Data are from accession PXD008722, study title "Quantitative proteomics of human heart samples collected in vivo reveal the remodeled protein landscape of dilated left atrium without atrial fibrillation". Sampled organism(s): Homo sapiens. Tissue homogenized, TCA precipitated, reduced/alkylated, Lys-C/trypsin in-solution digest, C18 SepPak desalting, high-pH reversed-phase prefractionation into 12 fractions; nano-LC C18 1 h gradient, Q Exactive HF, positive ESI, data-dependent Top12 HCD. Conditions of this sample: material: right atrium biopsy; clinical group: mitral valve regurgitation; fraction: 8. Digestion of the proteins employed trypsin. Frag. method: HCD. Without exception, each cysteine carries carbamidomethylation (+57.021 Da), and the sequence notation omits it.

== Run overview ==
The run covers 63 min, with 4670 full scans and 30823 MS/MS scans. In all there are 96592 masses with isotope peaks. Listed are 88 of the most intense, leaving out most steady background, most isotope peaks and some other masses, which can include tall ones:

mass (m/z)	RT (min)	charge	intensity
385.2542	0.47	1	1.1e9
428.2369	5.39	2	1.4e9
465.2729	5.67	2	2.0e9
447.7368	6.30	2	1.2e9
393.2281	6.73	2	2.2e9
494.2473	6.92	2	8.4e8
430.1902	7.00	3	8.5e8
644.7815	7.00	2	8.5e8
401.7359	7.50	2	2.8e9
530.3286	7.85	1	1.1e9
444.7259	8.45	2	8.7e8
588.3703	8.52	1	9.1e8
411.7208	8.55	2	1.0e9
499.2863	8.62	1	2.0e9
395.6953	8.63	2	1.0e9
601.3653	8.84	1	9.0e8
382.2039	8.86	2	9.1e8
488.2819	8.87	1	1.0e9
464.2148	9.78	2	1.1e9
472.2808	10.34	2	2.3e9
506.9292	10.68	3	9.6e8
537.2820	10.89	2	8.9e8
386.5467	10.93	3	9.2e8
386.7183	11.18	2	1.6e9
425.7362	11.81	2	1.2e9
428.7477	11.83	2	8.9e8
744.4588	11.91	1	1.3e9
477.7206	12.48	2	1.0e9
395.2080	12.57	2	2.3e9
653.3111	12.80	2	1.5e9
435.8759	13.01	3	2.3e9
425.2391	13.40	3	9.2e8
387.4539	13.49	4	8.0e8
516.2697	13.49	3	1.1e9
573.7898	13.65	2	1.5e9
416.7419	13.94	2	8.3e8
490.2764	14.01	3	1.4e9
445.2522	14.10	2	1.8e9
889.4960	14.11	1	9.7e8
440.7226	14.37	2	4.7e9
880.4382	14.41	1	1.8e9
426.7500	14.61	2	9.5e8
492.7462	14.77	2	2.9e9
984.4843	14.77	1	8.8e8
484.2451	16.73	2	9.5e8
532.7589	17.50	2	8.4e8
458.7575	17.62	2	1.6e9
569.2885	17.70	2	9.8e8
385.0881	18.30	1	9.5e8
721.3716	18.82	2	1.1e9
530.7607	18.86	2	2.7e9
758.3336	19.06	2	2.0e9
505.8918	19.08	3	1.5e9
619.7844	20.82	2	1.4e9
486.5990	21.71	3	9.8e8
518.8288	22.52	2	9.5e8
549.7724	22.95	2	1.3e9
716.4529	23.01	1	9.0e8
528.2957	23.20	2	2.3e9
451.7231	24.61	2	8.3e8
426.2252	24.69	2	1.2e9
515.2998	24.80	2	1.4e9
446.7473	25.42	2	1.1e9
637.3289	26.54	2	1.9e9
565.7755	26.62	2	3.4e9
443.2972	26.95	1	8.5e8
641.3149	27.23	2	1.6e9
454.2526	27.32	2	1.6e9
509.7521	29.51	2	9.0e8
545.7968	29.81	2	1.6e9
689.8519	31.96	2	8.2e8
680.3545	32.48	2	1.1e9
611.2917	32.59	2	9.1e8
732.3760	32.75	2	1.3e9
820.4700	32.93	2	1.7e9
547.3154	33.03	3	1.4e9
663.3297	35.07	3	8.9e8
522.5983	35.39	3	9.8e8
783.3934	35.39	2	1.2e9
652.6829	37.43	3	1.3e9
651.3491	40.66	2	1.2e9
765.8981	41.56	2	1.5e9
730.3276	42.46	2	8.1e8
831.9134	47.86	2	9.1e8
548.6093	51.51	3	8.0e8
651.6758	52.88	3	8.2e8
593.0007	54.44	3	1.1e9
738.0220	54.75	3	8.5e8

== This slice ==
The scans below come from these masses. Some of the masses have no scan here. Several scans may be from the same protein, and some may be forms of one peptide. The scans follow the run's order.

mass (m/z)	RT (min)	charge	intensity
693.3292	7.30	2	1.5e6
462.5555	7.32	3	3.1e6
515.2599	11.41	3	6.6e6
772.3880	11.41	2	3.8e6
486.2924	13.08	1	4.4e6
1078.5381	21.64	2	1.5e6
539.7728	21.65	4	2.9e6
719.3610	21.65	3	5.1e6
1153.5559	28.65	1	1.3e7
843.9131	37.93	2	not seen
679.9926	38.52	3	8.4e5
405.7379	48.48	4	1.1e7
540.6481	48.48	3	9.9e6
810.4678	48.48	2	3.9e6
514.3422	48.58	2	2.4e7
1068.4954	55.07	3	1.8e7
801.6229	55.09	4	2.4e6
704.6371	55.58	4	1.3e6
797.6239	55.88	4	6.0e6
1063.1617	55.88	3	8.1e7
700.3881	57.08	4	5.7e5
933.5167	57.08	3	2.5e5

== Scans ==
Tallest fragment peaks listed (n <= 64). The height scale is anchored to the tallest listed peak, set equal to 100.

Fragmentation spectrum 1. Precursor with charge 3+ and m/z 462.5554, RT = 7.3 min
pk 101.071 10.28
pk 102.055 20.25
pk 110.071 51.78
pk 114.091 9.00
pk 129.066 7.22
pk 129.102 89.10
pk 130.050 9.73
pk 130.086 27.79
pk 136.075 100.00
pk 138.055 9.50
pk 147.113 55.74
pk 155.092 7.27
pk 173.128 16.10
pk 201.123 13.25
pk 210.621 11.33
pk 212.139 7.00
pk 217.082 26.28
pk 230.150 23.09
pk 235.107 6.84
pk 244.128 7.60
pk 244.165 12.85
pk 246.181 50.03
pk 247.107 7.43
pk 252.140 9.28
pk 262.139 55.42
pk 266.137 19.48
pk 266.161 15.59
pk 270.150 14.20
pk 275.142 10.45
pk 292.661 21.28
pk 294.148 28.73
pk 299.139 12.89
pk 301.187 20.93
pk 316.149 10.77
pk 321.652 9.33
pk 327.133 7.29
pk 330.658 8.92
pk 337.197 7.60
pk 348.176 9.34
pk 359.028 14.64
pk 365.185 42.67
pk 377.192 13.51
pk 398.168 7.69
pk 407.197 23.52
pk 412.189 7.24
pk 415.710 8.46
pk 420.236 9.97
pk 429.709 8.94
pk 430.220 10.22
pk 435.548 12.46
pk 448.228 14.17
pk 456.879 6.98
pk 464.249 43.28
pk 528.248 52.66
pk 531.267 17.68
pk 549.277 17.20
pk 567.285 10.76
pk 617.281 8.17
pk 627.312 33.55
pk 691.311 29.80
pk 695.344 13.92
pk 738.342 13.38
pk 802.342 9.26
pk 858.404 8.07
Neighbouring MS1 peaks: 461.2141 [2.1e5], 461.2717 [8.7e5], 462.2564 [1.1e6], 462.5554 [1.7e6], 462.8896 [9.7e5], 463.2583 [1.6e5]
Marked peaks: 101.071: immonium Q | 102.055: immonium E | 110.071: immonium H | 129.102: y1-H2O | 130.086: y1-NH3 | 136.075: immonium Y | 147.113: y1 | 210.621: b4-H2O^2+ | 230.150: y2-CH4SO | 235.107: internal YA | 266.161: b2 | 275.142: b5-H2O^2+ | 294.148: y2 | 299.139: internal YY-CO | 301.187: y3-CH4SO | 327.133: internal YY | 337.197: b3 | 348.176: b6^2+ | 365.185: y3 | 398.168: internal YYA | 420.236: b4-H2O | 429.709: b7^2+ | 456.879: prec-NH3^3+ | 464.249: y4-CH4SO | 528.248: y4 | 549.277: b5-H2O | 567.285: b5 | 627.312: y5-CH4SO | 691.311: y5 | 695.344: b6 | 802.342: y6-NH3 | 858.404: b7
Proposed peptide: HKATEQYYAM[+15.9949]K - firm

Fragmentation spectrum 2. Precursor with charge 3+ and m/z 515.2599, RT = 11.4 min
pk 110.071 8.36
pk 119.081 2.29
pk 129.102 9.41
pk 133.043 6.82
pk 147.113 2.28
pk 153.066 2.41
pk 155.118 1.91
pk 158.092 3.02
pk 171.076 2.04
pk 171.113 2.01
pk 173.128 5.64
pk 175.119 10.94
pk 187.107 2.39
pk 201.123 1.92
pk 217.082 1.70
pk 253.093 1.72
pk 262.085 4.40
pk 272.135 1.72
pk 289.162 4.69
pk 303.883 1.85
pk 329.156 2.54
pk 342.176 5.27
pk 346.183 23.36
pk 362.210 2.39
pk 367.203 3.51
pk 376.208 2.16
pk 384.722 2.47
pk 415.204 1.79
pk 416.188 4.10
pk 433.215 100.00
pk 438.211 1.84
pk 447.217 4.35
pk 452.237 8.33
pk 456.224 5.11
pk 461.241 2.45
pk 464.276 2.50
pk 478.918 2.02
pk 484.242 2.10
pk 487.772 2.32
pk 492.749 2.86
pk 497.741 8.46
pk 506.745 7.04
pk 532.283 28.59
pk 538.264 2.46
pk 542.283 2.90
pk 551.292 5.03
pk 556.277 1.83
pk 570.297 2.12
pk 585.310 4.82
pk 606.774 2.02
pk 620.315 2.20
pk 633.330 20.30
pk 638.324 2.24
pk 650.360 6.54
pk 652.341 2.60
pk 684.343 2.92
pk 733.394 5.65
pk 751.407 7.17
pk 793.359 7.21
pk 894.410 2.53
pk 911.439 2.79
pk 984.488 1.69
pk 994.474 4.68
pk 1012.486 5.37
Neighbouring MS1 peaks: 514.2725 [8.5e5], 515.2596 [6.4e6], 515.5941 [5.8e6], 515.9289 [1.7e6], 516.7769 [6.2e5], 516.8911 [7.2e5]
Marked peaks: 110.071: immonium H | 133.043: immonium C(cam) | 158.092: y1-NH3 | 171.113: b2 | 173.128: internal VT-CO | 175.119: y1 | 187.107: internal VS | 201.123: internal VT | 253.093: internal HD | 262.085: internal TC | 272.135: y3-NH3 | 289.162: y3 | 329.156: y4-NH3 | 346.183: y4 | 367.203: b7-H2O^2+ | 376.208: b7^2+ | 415.204: y5-H2O | 416.188: y5-NH3 | 433.215: y5 | 438.211: internal GKHD | 447.217: b8-H2O^2+ | 456.224: b8^2+ | 497.741: b9-H2O^2+ | 506.745: b9^2+ | 532.283: y6 | 551.292: b5 | 556.277: b10^2+ | 633.330: y7 | 650.360: b6 | 733.394: b7-H2O | 751.407: b7 | 793.359: y8 | 894.410: y9 | 911.439: b8 | 984.488: a9 | 994.474: b9-H2O | 1012.486: b9
Proposed peptide: LGKHDVTCTVSGGGR - firm

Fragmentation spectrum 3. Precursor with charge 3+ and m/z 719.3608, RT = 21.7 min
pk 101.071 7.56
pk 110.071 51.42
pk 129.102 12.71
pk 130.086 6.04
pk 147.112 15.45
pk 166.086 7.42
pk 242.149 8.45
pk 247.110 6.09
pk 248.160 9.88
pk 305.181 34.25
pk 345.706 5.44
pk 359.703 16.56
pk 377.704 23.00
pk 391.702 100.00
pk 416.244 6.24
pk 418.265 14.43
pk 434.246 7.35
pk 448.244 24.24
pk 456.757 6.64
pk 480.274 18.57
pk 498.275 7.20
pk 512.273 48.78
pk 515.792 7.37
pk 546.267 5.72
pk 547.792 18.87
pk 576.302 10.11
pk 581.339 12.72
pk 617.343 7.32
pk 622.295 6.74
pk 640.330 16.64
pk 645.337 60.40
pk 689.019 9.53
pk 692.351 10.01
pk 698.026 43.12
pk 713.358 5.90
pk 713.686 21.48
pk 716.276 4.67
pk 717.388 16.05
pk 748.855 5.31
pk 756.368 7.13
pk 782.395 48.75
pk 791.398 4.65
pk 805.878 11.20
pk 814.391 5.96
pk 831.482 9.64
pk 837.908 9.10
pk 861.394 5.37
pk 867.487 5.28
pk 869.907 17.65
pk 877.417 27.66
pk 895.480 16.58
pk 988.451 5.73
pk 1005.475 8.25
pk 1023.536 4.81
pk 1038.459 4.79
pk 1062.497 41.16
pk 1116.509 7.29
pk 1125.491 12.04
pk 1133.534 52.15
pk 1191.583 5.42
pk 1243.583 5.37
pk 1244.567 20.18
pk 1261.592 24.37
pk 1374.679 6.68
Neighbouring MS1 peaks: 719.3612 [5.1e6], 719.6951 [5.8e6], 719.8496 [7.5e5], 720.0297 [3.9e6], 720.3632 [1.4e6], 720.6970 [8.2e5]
Marked peaks: 101.071: immonium Q | 110.071: immonium H | 129.102: y1-H2O | 130.086: y1-NH3 | 147.112: y1 | 242.149: internal IQ | 248.160: y2 | 305.181: y3 | 391.702: b6^2+ | 418.265: y4 | 448.244: b7^2+ | 512.273: b8^2+ | 546.267: b4 | 547.792: b9^2+ | 576.302: b10^2+ | 581.339: b5-CH4SO | 617.343: a5 | 622.295: y12-H2O^2+ | 640.330: b11^2+ | 645.337: b5 | 698.026: prec-CH4SO^3+ | 713.358: prec-H2O^3+ | 713.686: prec-NH3^3+ | 717.388: y7 | 748.855: b13^2+ | 756.368: y14^2+ | 782.395: b6 | 805.878: b14^2+ | 831.482: b7-CH4SO | 861.394: b15-NH3^2+ | 867.487: a7 | 869.907: b15^2+ | 877.417: y8 | 895.480: b7 | 988.451: y9-NH3 | 1005.475: y9 | 1023.536: b8 | 1062.497: y10 | 1116.509: y11-NH3 | 1133.534: y11 | 1243.583: y12-H2O | 1244.567: y12-NH3 | 1261.592: y12 | 1374.679: y13
Proposed peptide: M[+15.9949]REIVHIQAGQCGNQIGTK - firm

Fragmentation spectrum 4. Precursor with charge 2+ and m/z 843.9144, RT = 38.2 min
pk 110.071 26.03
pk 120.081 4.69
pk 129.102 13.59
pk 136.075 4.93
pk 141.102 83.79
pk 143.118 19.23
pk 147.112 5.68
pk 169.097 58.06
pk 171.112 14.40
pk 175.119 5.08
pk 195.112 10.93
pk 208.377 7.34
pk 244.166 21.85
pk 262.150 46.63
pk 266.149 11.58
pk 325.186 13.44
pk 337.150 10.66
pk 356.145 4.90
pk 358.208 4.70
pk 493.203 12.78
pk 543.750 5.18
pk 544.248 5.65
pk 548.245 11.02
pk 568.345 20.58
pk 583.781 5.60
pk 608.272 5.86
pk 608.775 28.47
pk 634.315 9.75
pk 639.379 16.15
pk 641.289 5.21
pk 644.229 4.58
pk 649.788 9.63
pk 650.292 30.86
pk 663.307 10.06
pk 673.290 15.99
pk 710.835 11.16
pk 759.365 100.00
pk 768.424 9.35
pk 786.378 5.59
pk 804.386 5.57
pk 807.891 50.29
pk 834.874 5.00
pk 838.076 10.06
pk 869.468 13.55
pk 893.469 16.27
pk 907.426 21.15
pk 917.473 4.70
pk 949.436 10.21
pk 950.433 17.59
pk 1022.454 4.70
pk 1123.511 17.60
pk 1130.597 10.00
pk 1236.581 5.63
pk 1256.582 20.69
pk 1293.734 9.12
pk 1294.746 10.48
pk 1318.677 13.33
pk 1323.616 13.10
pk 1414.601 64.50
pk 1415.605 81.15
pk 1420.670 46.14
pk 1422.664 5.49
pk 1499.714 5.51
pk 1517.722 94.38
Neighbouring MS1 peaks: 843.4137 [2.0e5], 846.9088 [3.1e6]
Marked peaks: -
Proposed peptide: no peptide assigned
A peptide near this m/z would explain some peaks: APPPSLTDCIGTVDSR (2+), giving 169.097: b2 | 175.119: y1 | 262.150: y2 | 266.149: b3 | 634.315: y6 | 907.426: y8 | 1022.454: y9 | 1123.511: y10 | 1236.581: y11 | 1323.616: y12 | 1420.670: y13 | 1517.722: y14

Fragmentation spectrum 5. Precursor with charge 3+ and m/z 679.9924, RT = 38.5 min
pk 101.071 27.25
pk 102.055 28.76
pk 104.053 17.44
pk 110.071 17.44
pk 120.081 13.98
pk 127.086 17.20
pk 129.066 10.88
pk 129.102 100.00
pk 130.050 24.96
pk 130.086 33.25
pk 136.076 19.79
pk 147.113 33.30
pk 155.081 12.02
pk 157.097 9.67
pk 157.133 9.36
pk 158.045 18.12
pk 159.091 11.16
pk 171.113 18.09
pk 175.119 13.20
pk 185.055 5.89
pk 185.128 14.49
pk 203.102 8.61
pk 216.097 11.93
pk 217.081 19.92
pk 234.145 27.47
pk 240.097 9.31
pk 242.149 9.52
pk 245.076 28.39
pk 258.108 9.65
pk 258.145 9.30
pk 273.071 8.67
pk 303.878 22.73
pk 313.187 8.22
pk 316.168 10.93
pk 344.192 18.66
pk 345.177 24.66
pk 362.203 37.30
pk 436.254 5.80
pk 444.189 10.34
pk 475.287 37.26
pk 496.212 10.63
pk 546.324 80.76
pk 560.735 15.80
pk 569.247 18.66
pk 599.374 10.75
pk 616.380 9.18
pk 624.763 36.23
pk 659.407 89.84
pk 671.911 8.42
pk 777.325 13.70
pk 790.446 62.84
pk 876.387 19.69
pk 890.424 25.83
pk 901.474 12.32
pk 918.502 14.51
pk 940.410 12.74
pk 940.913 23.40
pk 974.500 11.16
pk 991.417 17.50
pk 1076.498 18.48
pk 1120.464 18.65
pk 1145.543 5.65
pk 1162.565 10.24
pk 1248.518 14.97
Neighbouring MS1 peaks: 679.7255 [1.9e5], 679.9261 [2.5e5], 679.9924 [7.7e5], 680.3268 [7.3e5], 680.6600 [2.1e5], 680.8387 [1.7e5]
Marked peaks: 101.071: immonium Q | 102.055: immonium E | 104.053: immonium M | 127.086: a2 | 129.102: y1-H2O | 130.086: y1-NH3 | 147.113: y1 | 155.081: b2 | 157.133: internal LA-CO | 185.128: internal LA | 216.097: internal QS | 217.081: internal DE-CO | 234.145: y2 | 240.097: internal EQ-H2O | 242.149: internal IQ | 245.076: internal DE | 258.108: internal EQ | 258.145: internal KE | 313.187: internal AIQ | 316.168: internal MLA | 344.192: y3-H2O | 345.177: y3-NH3 | 362.203: y3 | 475.287: y4 | 496.212: b9^2+ | 546.324: y5 | 560.735: b10^2+ | 624.763: b11^2+ | 659.407: y6 | 777.325: b7 | 790.446: y7 | 876.387: b8 | 901.474: y8-NH3 | 918.502: y8 | 991.417: b9 | 1120.464: b10 | 1145.543: y10-NH3 | 1162.565: y10 | 1248.518: b11
Proposed peptide: GPMSM[+15.9949]KEVDEQMLAIQSK - tentative / GPM[+15.9949]SMKEVDEQMLAIQSK - tentative
The doubt is over which residue is modified.

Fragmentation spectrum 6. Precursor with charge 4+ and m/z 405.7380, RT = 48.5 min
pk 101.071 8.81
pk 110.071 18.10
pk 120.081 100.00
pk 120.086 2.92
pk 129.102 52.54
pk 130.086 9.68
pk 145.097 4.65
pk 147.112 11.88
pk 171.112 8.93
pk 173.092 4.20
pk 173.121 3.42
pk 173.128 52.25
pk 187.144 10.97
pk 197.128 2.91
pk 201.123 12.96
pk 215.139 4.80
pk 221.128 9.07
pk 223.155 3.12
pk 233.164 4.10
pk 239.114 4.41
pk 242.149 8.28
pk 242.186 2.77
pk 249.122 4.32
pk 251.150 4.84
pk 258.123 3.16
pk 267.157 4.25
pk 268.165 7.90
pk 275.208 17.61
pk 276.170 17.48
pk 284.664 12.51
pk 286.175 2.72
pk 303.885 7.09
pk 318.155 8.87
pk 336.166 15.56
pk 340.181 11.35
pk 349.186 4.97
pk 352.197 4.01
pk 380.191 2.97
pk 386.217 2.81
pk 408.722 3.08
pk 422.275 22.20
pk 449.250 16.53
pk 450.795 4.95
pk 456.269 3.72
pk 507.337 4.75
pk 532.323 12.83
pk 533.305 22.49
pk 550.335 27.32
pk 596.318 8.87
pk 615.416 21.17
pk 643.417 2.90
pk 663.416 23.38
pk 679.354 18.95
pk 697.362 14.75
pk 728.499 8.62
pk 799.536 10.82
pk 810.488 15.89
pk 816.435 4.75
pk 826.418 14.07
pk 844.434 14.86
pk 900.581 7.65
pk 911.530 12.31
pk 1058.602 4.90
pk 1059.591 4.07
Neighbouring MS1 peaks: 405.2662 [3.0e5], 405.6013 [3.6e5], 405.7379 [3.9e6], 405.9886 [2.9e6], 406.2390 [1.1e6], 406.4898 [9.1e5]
Marked peaks: 101.071: immonium Q | 110.071: immonium H | 120.081: immonium F | 129.102: y1-H2O | 130.086: y1-NH3 | 147.112: y1 | 267.157: y4-NH3^2+ | 275.208: y2 | 318.155: internal PTH-H2O | 336.166: internal PTH | 352.197: internal THL | 422.275: y3 | 449.250: b4 | 456.269: y7^2+ | 532.323: y4-H2O | 533.305: y4-NH3 | 550.335: y4 | 596.318: internal PTHLF | 663.416: y5 | 697.362: internal PTHLFT | 810.488: y6 | 911.530: y7 | 1058.602: y8
Proposed peptide: IPTHLFTFIQFKK - firm

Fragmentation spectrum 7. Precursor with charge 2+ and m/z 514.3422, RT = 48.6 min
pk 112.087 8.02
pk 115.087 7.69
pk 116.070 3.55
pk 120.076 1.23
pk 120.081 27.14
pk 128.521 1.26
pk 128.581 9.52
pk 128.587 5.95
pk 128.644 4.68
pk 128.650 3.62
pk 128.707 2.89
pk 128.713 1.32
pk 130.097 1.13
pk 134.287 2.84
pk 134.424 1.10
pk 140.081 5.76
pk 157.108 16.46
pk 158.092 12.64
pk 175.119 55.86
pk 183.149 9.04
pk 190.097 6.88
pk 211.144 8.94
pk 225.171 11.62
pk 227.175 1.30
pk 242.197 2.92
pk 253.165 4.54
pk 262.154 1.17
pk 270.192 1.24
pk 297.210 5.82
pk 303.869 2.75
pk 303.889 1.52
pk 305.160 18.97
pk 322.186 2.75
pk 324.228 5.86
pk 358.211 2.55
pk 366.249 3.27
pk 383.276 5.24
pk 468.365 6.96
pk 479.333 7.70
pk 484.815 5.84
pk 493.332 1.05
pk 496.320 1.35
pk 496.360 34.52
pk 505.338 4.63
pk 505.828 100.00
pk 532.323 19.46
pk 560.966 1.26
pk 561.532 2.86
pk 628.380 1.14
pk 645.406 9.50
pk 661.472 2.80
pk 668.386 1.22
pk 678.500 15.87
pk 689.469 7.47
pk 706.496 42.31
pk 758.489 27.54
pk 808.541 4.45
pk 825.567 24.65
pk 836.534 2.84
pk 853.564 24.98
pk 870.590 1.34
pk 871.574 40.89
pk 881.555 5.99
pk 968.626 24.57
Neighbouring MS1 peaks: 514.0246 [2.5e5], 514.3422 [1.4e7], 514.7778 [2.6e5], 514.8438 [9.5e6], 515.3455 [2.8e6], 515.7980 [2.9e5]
Marked peaks: 112.087: immonium R-NH3 | 120.081: immonium F | 157.108: y1-H2O | 158.092: y1-NH3 | 175.119: y1 | 183.149: internal LP-CO | 211.144: internal LP | 227.175: internal LL | 242.197: a2 | 253.165: b2-NH3 | 270.192: b2 | 297.210: b5^2+ | 305.160: y2-NH3 | 322.186: y2 | 324.228: internal LLP | 358.211: internal PLF | 366.249: b3-NH3 | 383.276: b3 | 468.365: a4 | 479.333: b4-NH3 | 496.360: b4 | 505.338: prec-H2O^2+ | 505.828: prec-NH3^2+ | 532.323: y4 | 628.380: y5-NH3 | 645.406: y5 | 678.500: a6 | 689.469: b6-NH3 | 706.496: b6 | 758.489: y6 | 825.567: a7 | 836.534: b7-NH3 | 853.564: b7 | 871.574: y7
Proposed peptide: RLLLPLFR - firm

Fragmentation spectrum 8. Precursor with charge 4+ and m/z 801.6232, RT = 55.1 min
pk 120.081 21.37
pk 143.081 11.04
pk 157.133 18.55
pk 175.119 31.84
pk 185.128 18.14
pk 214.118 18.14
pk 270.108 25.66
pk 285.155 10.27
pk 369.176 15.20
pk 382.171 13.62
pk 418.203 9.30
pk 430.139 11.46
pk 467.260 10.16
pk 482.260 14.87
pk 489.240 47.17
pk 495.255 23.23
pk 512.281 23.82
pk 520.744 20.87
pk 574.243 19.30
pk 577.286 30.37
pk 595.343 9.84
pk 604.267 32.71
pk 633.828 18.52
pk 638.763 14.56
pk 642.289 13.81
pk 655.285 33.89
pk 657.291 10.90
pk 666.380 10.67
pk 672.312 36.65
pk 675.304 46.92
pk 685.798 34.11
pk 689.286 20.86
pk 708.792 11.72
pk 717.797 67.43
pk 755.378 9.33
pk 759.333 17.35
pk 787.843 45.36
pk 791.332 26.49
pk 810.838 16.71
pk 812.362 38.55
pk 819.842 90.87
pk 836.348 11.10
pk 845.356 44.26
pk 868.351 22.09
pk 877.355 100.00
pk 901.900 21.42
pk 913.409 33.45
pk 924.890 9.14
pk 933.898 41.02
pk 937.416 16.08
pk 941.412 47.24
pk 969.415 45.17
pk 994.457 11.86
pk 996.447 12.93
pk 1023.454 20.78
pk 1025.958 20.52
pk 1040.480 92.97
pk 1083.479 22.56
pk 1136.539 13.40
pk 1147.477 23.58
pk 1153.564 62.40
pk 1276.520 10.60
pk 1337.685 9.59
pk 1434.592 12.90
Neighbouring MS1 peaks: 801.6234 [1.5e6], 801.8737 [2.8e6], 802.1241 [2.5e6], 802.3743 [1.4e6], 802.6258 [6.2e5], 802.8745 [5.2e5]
Marked peaks: 120.081: immonium F | 143.081: b2 | 157.133: internal LA-CO | 175.119: y1 | 185.128: internal LA | 214.118: b3 | 270.108: internal PGD | 285.155: b4 | 369.176: internal PGDV | 382.171: b5-NH3 | 418.203: y3 | 430.139: internal CPGD | 482.260: internal PGDVI | 489.240: y4 | 495.255: b6-NH3 | 512.281: b6 | 574.243: y10^2+ | 595.343: internal PGDVIL | 604.267: y5 | 638.763: y11^2+ | 655.285: b7-NH3 | 657.291: y6-H2O | 672.312: b7 | 675.304: y6 | 685.798: y13-CH4SO^2+ | 689.286: y12^2+ | 708.792: y13-H2O^2+ | 717.797: y13^2+ | 759.333: y14-CH4SO^2+ | 787.843: y15-CH4SO^2+ | 791.332: y14^2+ | 810.838: y15-H2O^2+ | 812.362: y7 | 819.842: y15^2+ | 845.356: y16-CH4SO^2+ | 868.351: y16-H2O^2+ | 877.355: y16^2+ | 901.900: y17-CH4SO^2+ | 913.409: y8 | 924.890: y17-H2O^2+ | 933.898: y17^2+ | 937.416: y18-CH4SO^2+ | 941.412: b10 | 969.415: y18^2+ | 996.447: y9-CH4SO | 1023.454: b11-NH3 | 1025.958: y19^2+ | 1040.480: b11 | 1083.479: y10-CH4SO | 1136.539: b12-NH3 | 1147.477: y10 | 1153.564: b12 | 1276.520: y11 | 1337.685: b14 | 1434.592: y13
Proposed peptide: AAAANLCPGDVILAIDGFGTESM[+15.9949]THADAQDR - firm

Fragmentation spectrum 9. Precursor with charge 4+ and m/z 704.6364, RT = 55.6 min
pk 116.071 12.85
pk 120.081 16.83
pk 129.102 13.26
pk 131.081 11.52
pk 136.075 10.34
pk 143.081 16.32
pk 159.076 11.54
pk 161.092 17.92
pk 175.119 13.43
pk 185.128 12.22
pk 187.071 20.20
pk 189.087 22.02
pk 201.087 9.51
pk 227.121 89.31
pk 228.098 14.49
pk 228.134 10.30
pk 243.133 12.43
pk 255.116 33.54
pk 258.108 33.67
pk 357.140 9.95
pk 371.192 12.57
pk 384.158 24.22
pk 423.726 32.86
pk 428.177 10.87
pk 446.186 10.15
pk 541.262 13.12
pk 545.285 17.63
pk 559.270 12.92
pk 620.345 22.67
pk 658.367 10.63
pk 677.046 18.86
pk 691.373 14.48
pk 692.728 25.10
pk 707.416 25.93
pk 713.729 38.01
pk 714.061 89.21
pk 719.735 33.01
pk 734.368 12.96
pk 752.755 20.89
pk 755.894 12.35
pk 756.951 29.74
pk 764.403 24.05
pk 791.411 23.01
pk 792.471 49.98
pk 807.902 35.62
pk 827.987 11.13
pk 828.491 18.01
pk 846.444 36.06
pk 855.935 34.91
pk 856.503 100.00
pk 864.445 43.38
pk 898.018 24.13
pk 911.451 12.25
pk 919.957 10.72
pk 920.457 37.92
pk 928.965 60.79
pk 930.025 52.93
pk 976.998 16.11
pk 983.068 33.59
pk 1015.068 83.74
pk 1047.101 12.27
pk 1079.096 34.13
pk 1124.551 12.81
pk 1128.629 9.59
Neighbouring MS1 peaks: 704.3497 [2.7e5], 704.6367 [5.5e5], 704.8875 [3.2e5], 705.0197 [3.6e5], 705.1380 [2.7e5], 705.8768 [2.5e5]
Marked peaks: 161.092: a2 | 175.119: y1 | 189.087: b2 | 228.098: b3-H2O | 258.108: internal GEA | 357.140: b4-H2O | 371.192: internal GEAL | 428.177: b5-H2O | 446.186: b5 | 541.262: b6-H2O | 559.270: b6 | 620.345: y17^3+ | 677.046: y19^3+ | 707.416: y12^2+ | 719.735: y20^3+ | 752.755: y21^3+ | 756.951: y13^2+ | 792.471: y14^2+ | 827.987: y15^2+ | 828.491: y15^2+ M+1 | 856.503: y16^2+ | 983.068: y19-CH4SO^2+ | 1015.068: y19^2+ | 1047.101: y20-CH4SO^2+ | 1079.096: y20^2+ | 1128.629: y21^2+
Proposed peptide: STGEALVQGLM[+15.9949]GAAVTLKNLTGLNQRR with an M+1 precursor - good

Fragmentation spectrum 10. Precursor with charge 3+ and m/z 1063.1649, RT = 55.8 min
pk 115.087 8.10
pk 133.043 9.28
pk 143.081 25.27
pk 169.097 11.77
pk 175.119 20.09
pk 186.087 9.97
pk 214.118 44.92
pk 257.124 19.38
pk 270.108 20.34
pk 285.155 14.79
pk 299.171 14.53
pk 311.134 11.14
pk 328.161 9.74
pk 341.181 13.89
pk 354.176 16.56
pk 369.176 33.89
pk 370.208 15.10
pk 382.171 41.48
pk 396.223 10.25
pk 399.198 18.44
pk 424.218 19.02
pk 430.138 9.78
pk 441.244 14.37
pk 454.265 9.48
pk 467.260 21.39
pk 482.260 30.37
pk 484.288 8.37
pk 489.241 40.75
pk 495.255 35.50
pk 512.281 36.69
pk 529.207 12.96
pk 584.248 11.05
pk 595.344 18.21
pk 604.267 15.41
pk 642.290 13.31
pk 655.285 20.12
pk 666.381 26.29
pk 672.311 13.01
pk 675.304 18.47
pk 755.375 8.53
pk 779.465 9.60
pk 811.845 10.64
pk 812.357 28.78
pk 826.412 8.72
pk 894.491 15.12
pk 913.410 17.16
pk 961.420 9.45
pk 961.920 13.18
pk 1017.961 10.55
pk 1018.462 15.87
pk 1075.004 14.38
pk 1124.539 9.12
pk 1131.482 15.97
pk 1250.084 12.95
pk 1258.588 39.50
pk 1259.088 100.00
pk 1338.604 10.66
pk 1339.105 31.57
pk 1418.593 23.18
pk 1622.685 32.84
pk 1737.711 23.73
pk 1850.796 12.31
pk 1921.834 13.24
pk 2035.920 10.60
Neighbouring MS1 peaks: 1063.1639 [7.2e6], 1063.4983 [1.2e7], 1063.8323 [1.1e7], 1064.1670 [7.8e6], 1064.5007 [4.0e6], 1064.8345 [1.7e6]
Compared with scan 8, the neutral mass is about 15.99 Da lighter. Recurring here: scan 8's b6, b7, y1, y4, y5, y6, y7 and y8. Shifted by that mass, divided by the ion's charge: scan 8's y10 to 1131.482, y13 to 1418.593, y15^2+ to 811.845, y18^2+ to 961.420, y19^2+ to 1017.961.
Marked peaks: 115.087: a2 | 133.043: immonium C(cam) | 143.081: b2 | 175.119: y1 | 186.087: internal AN | 214.118: b3 | 257.124: internal AAN | 270.108: internal PGD | 285.155: b4 | 299.171: internal ANL | 328.161: internal AAAN | 369.176: internal PGDV | 370.208: internal AANL | 382.171: b5-NH3 | 399.198: b5 | 430.138: internal CPGD | 482.260: internal PGDVI | 484.288: a6 | 489.241: y4 | 495.255: b6-NH3 | 512.281: b6 | 595.344: internal PGDVIL | 604.267: y5 | 655.285: b7-NH3 | 672.311: b7 | 675.304: y6 | 811.845: y15^2+ | 812.357: y7 | 913.410: y8 | 961.420: y18^2+ | 961.920: y18^2+ M+1 | 1017.961: y19^2+ | 1018.462: y19^2+ M+1 | 1131.482: y10 | 1250.084: y24-NH3^2+ | 1258.588: y24^2+ | 1259.088: y24^2+ M+1 | 1338.604: y25^2+ | 1339.105: y25^2+ M+1 | 1418.593: y13 | 1622.685: y15 | 1737.711: y16 | 1850.796: y17 | 1921.834: y18
Proposed peptide: AAAANLCPGDVILAIDGFGTESMTHADAQDR - firm

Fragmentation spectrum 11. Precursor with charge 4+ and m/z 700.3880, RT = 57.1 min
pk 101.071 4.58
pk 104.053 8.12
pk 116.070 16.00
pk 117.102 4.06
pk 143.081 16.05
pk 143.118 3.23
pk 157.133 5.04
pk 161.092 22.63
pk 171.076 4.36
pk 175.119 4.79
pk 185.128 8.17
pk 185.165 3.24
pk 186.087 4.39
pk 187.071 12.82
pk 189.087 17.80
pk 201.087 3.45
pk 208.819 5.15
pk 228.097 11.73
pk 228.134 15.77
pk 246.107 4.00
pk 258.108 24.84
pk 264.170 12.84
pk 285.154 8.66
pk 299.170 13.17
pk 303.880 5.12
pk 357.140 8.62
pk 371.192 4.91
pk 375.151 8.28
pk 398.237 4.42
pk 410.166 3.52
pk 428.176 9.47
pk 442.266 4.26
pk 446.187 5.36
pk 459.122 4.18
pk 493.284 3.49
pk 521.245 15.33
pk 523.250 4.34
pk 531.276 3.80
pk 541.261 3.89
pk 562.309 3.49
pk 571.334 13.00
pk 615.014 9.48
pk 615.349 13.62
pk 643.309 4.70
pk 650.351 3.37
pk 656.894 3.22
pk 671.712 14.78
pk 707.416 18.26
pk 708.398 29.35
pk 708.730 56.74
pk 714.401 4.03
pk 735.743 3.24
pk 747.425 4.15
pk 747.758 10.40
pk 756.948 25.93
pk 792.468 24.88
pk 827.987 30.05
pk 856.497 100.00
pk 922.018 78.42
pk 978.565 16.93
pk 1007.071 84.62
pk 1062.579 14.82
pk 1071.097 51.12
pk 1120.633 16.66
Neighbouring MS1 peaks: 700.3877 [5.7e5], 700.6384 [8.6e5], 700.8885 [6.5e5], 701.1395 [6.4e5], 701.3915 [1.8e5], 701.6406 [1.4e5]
Marked peaks: 101.071: immonium Q | 104.053: immonium M | 143.081: internal AA | 157.133: internal AL-CO | 161.092: a2 | 171.076: b2-H2O | 175.119: y1 | 185.128: internal AL | 186.087: internal QG | 187.071: internal GE | 189.087: b2 | 201.087: internal EA | 228.097: b3-H2O | 228.134: internal VQ | 246.107: b3 | 258.108: internal GEA | 285.154: internal VQG | 299.170: internal QGL | 357.140: b4-H2O | 371.192: internal GEAL | 375.151: b4 | 398.237: internal LVQG | 428.176: b5-H2O | 446.187: b5 | 541.261: b6-H2O | 571.334: y16^3+ | 615.014: y17^3+ | 615.349: y17^3+ M+1 | 656.894: y11^2+ | 671.712: y19^3+ | 707.416: y12^2+ | 714.401: y20^3+ | 747.425: y21^3+ | 747.758: y21^3+ M+1 | 756.948: y13^2+ | 792.468: y14^2+ | 827.987: y15^2+ | 856.497: y16^2+ | 922.018: y17^2+ | 978.565: y18^2+ | 1007.071: y19^2+ | 1062.579: y20-NH3^2+ | 1071.097: y20^2+ | 1120.633: y21^2+
Proposed peptide: STGEALVQGLMGAAVTLKNLTGLNQRR - firm

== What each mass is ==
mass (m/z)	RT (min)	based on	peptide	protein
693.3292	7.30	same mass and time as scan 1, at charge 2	HKATEQYYAM[+15.9949]K	PRKACB
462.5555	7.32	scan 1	HKATEQYYAM[+15.9949]K	PRKACB
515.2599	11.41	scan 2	LGKHDVTCTVSGGGR	MRPS9
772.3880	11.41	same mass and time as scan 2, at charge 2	LGKHDVTCTVSGGGR	MRPS9
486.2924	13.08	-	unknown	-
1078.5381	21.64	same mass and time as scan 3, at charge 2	M[+15.9949]REIVHIQAGQCGNQIGTK	TUBB6
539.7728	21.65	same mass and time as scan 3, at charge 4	M[+15.9949]REIVHIQAGQCGNQIGTK	TUBB6
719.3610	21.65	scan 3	M[+15.9949]REIVHIQAGQCGNQIGTK	TUBB6
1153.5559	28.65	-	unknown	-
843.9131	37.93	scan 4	unknown	-
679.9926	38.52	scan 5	GPMSM[+15.9949]KEVDEQMLAIQSK (site uncertain)	TUBB6
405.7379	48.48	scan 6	IPTHLFTFIQFKK	RO60
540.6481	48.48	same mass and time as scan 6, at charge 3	IPTHLFTFIQFKK	RO60
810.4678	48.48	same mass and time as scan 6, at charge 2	IPTHLFTFIQFKK	RO60
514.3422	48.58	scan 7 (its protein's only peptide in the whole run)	RLLLPLFR	NTMT1 (rests on one peptide)
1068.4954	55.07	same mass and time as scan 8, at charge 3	AAAANLCPGDVILAIDGFGTESM[+15.9949]THADAQDR	PDLIM3
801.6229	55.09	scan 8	AAAANLCPGDVILAIDGFGTESM[+15.9949]THADAQDR	PDLIM3
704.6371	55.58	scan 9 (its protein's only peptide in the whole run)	STGEALVQGLM[+15.9949]GAAVTLKNLTGLNQRR with an M+1 precursor	COQ9 (rests on one peptide)
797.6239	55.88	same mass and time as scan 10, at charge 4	AAAANLCPGDVILAIDGFGTESMTHADAQDR	PDLIM3
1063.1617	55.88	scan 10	AAAANLCPGDVILAIDGFGTESMTHADAQDR	PDLIM3
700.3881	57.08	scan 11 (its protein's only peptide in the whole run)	STGEALVQGLMGAAVTLKNLTGLNQRR	COQ9 (rests on one peptide)
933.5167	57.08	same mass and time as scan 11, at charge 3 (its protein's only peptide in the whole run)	STGEALVQGLMGAAVTLKNLTGLNQRR	COQ9 (rests on one peptide)

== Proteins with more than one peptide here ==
- Scans 3 and 5: 2 peptides of Tubulin beta-6 chain (TUBB6, Q9BUF5). These scans cover residues 1-19 and 319-336 of its 446 residues.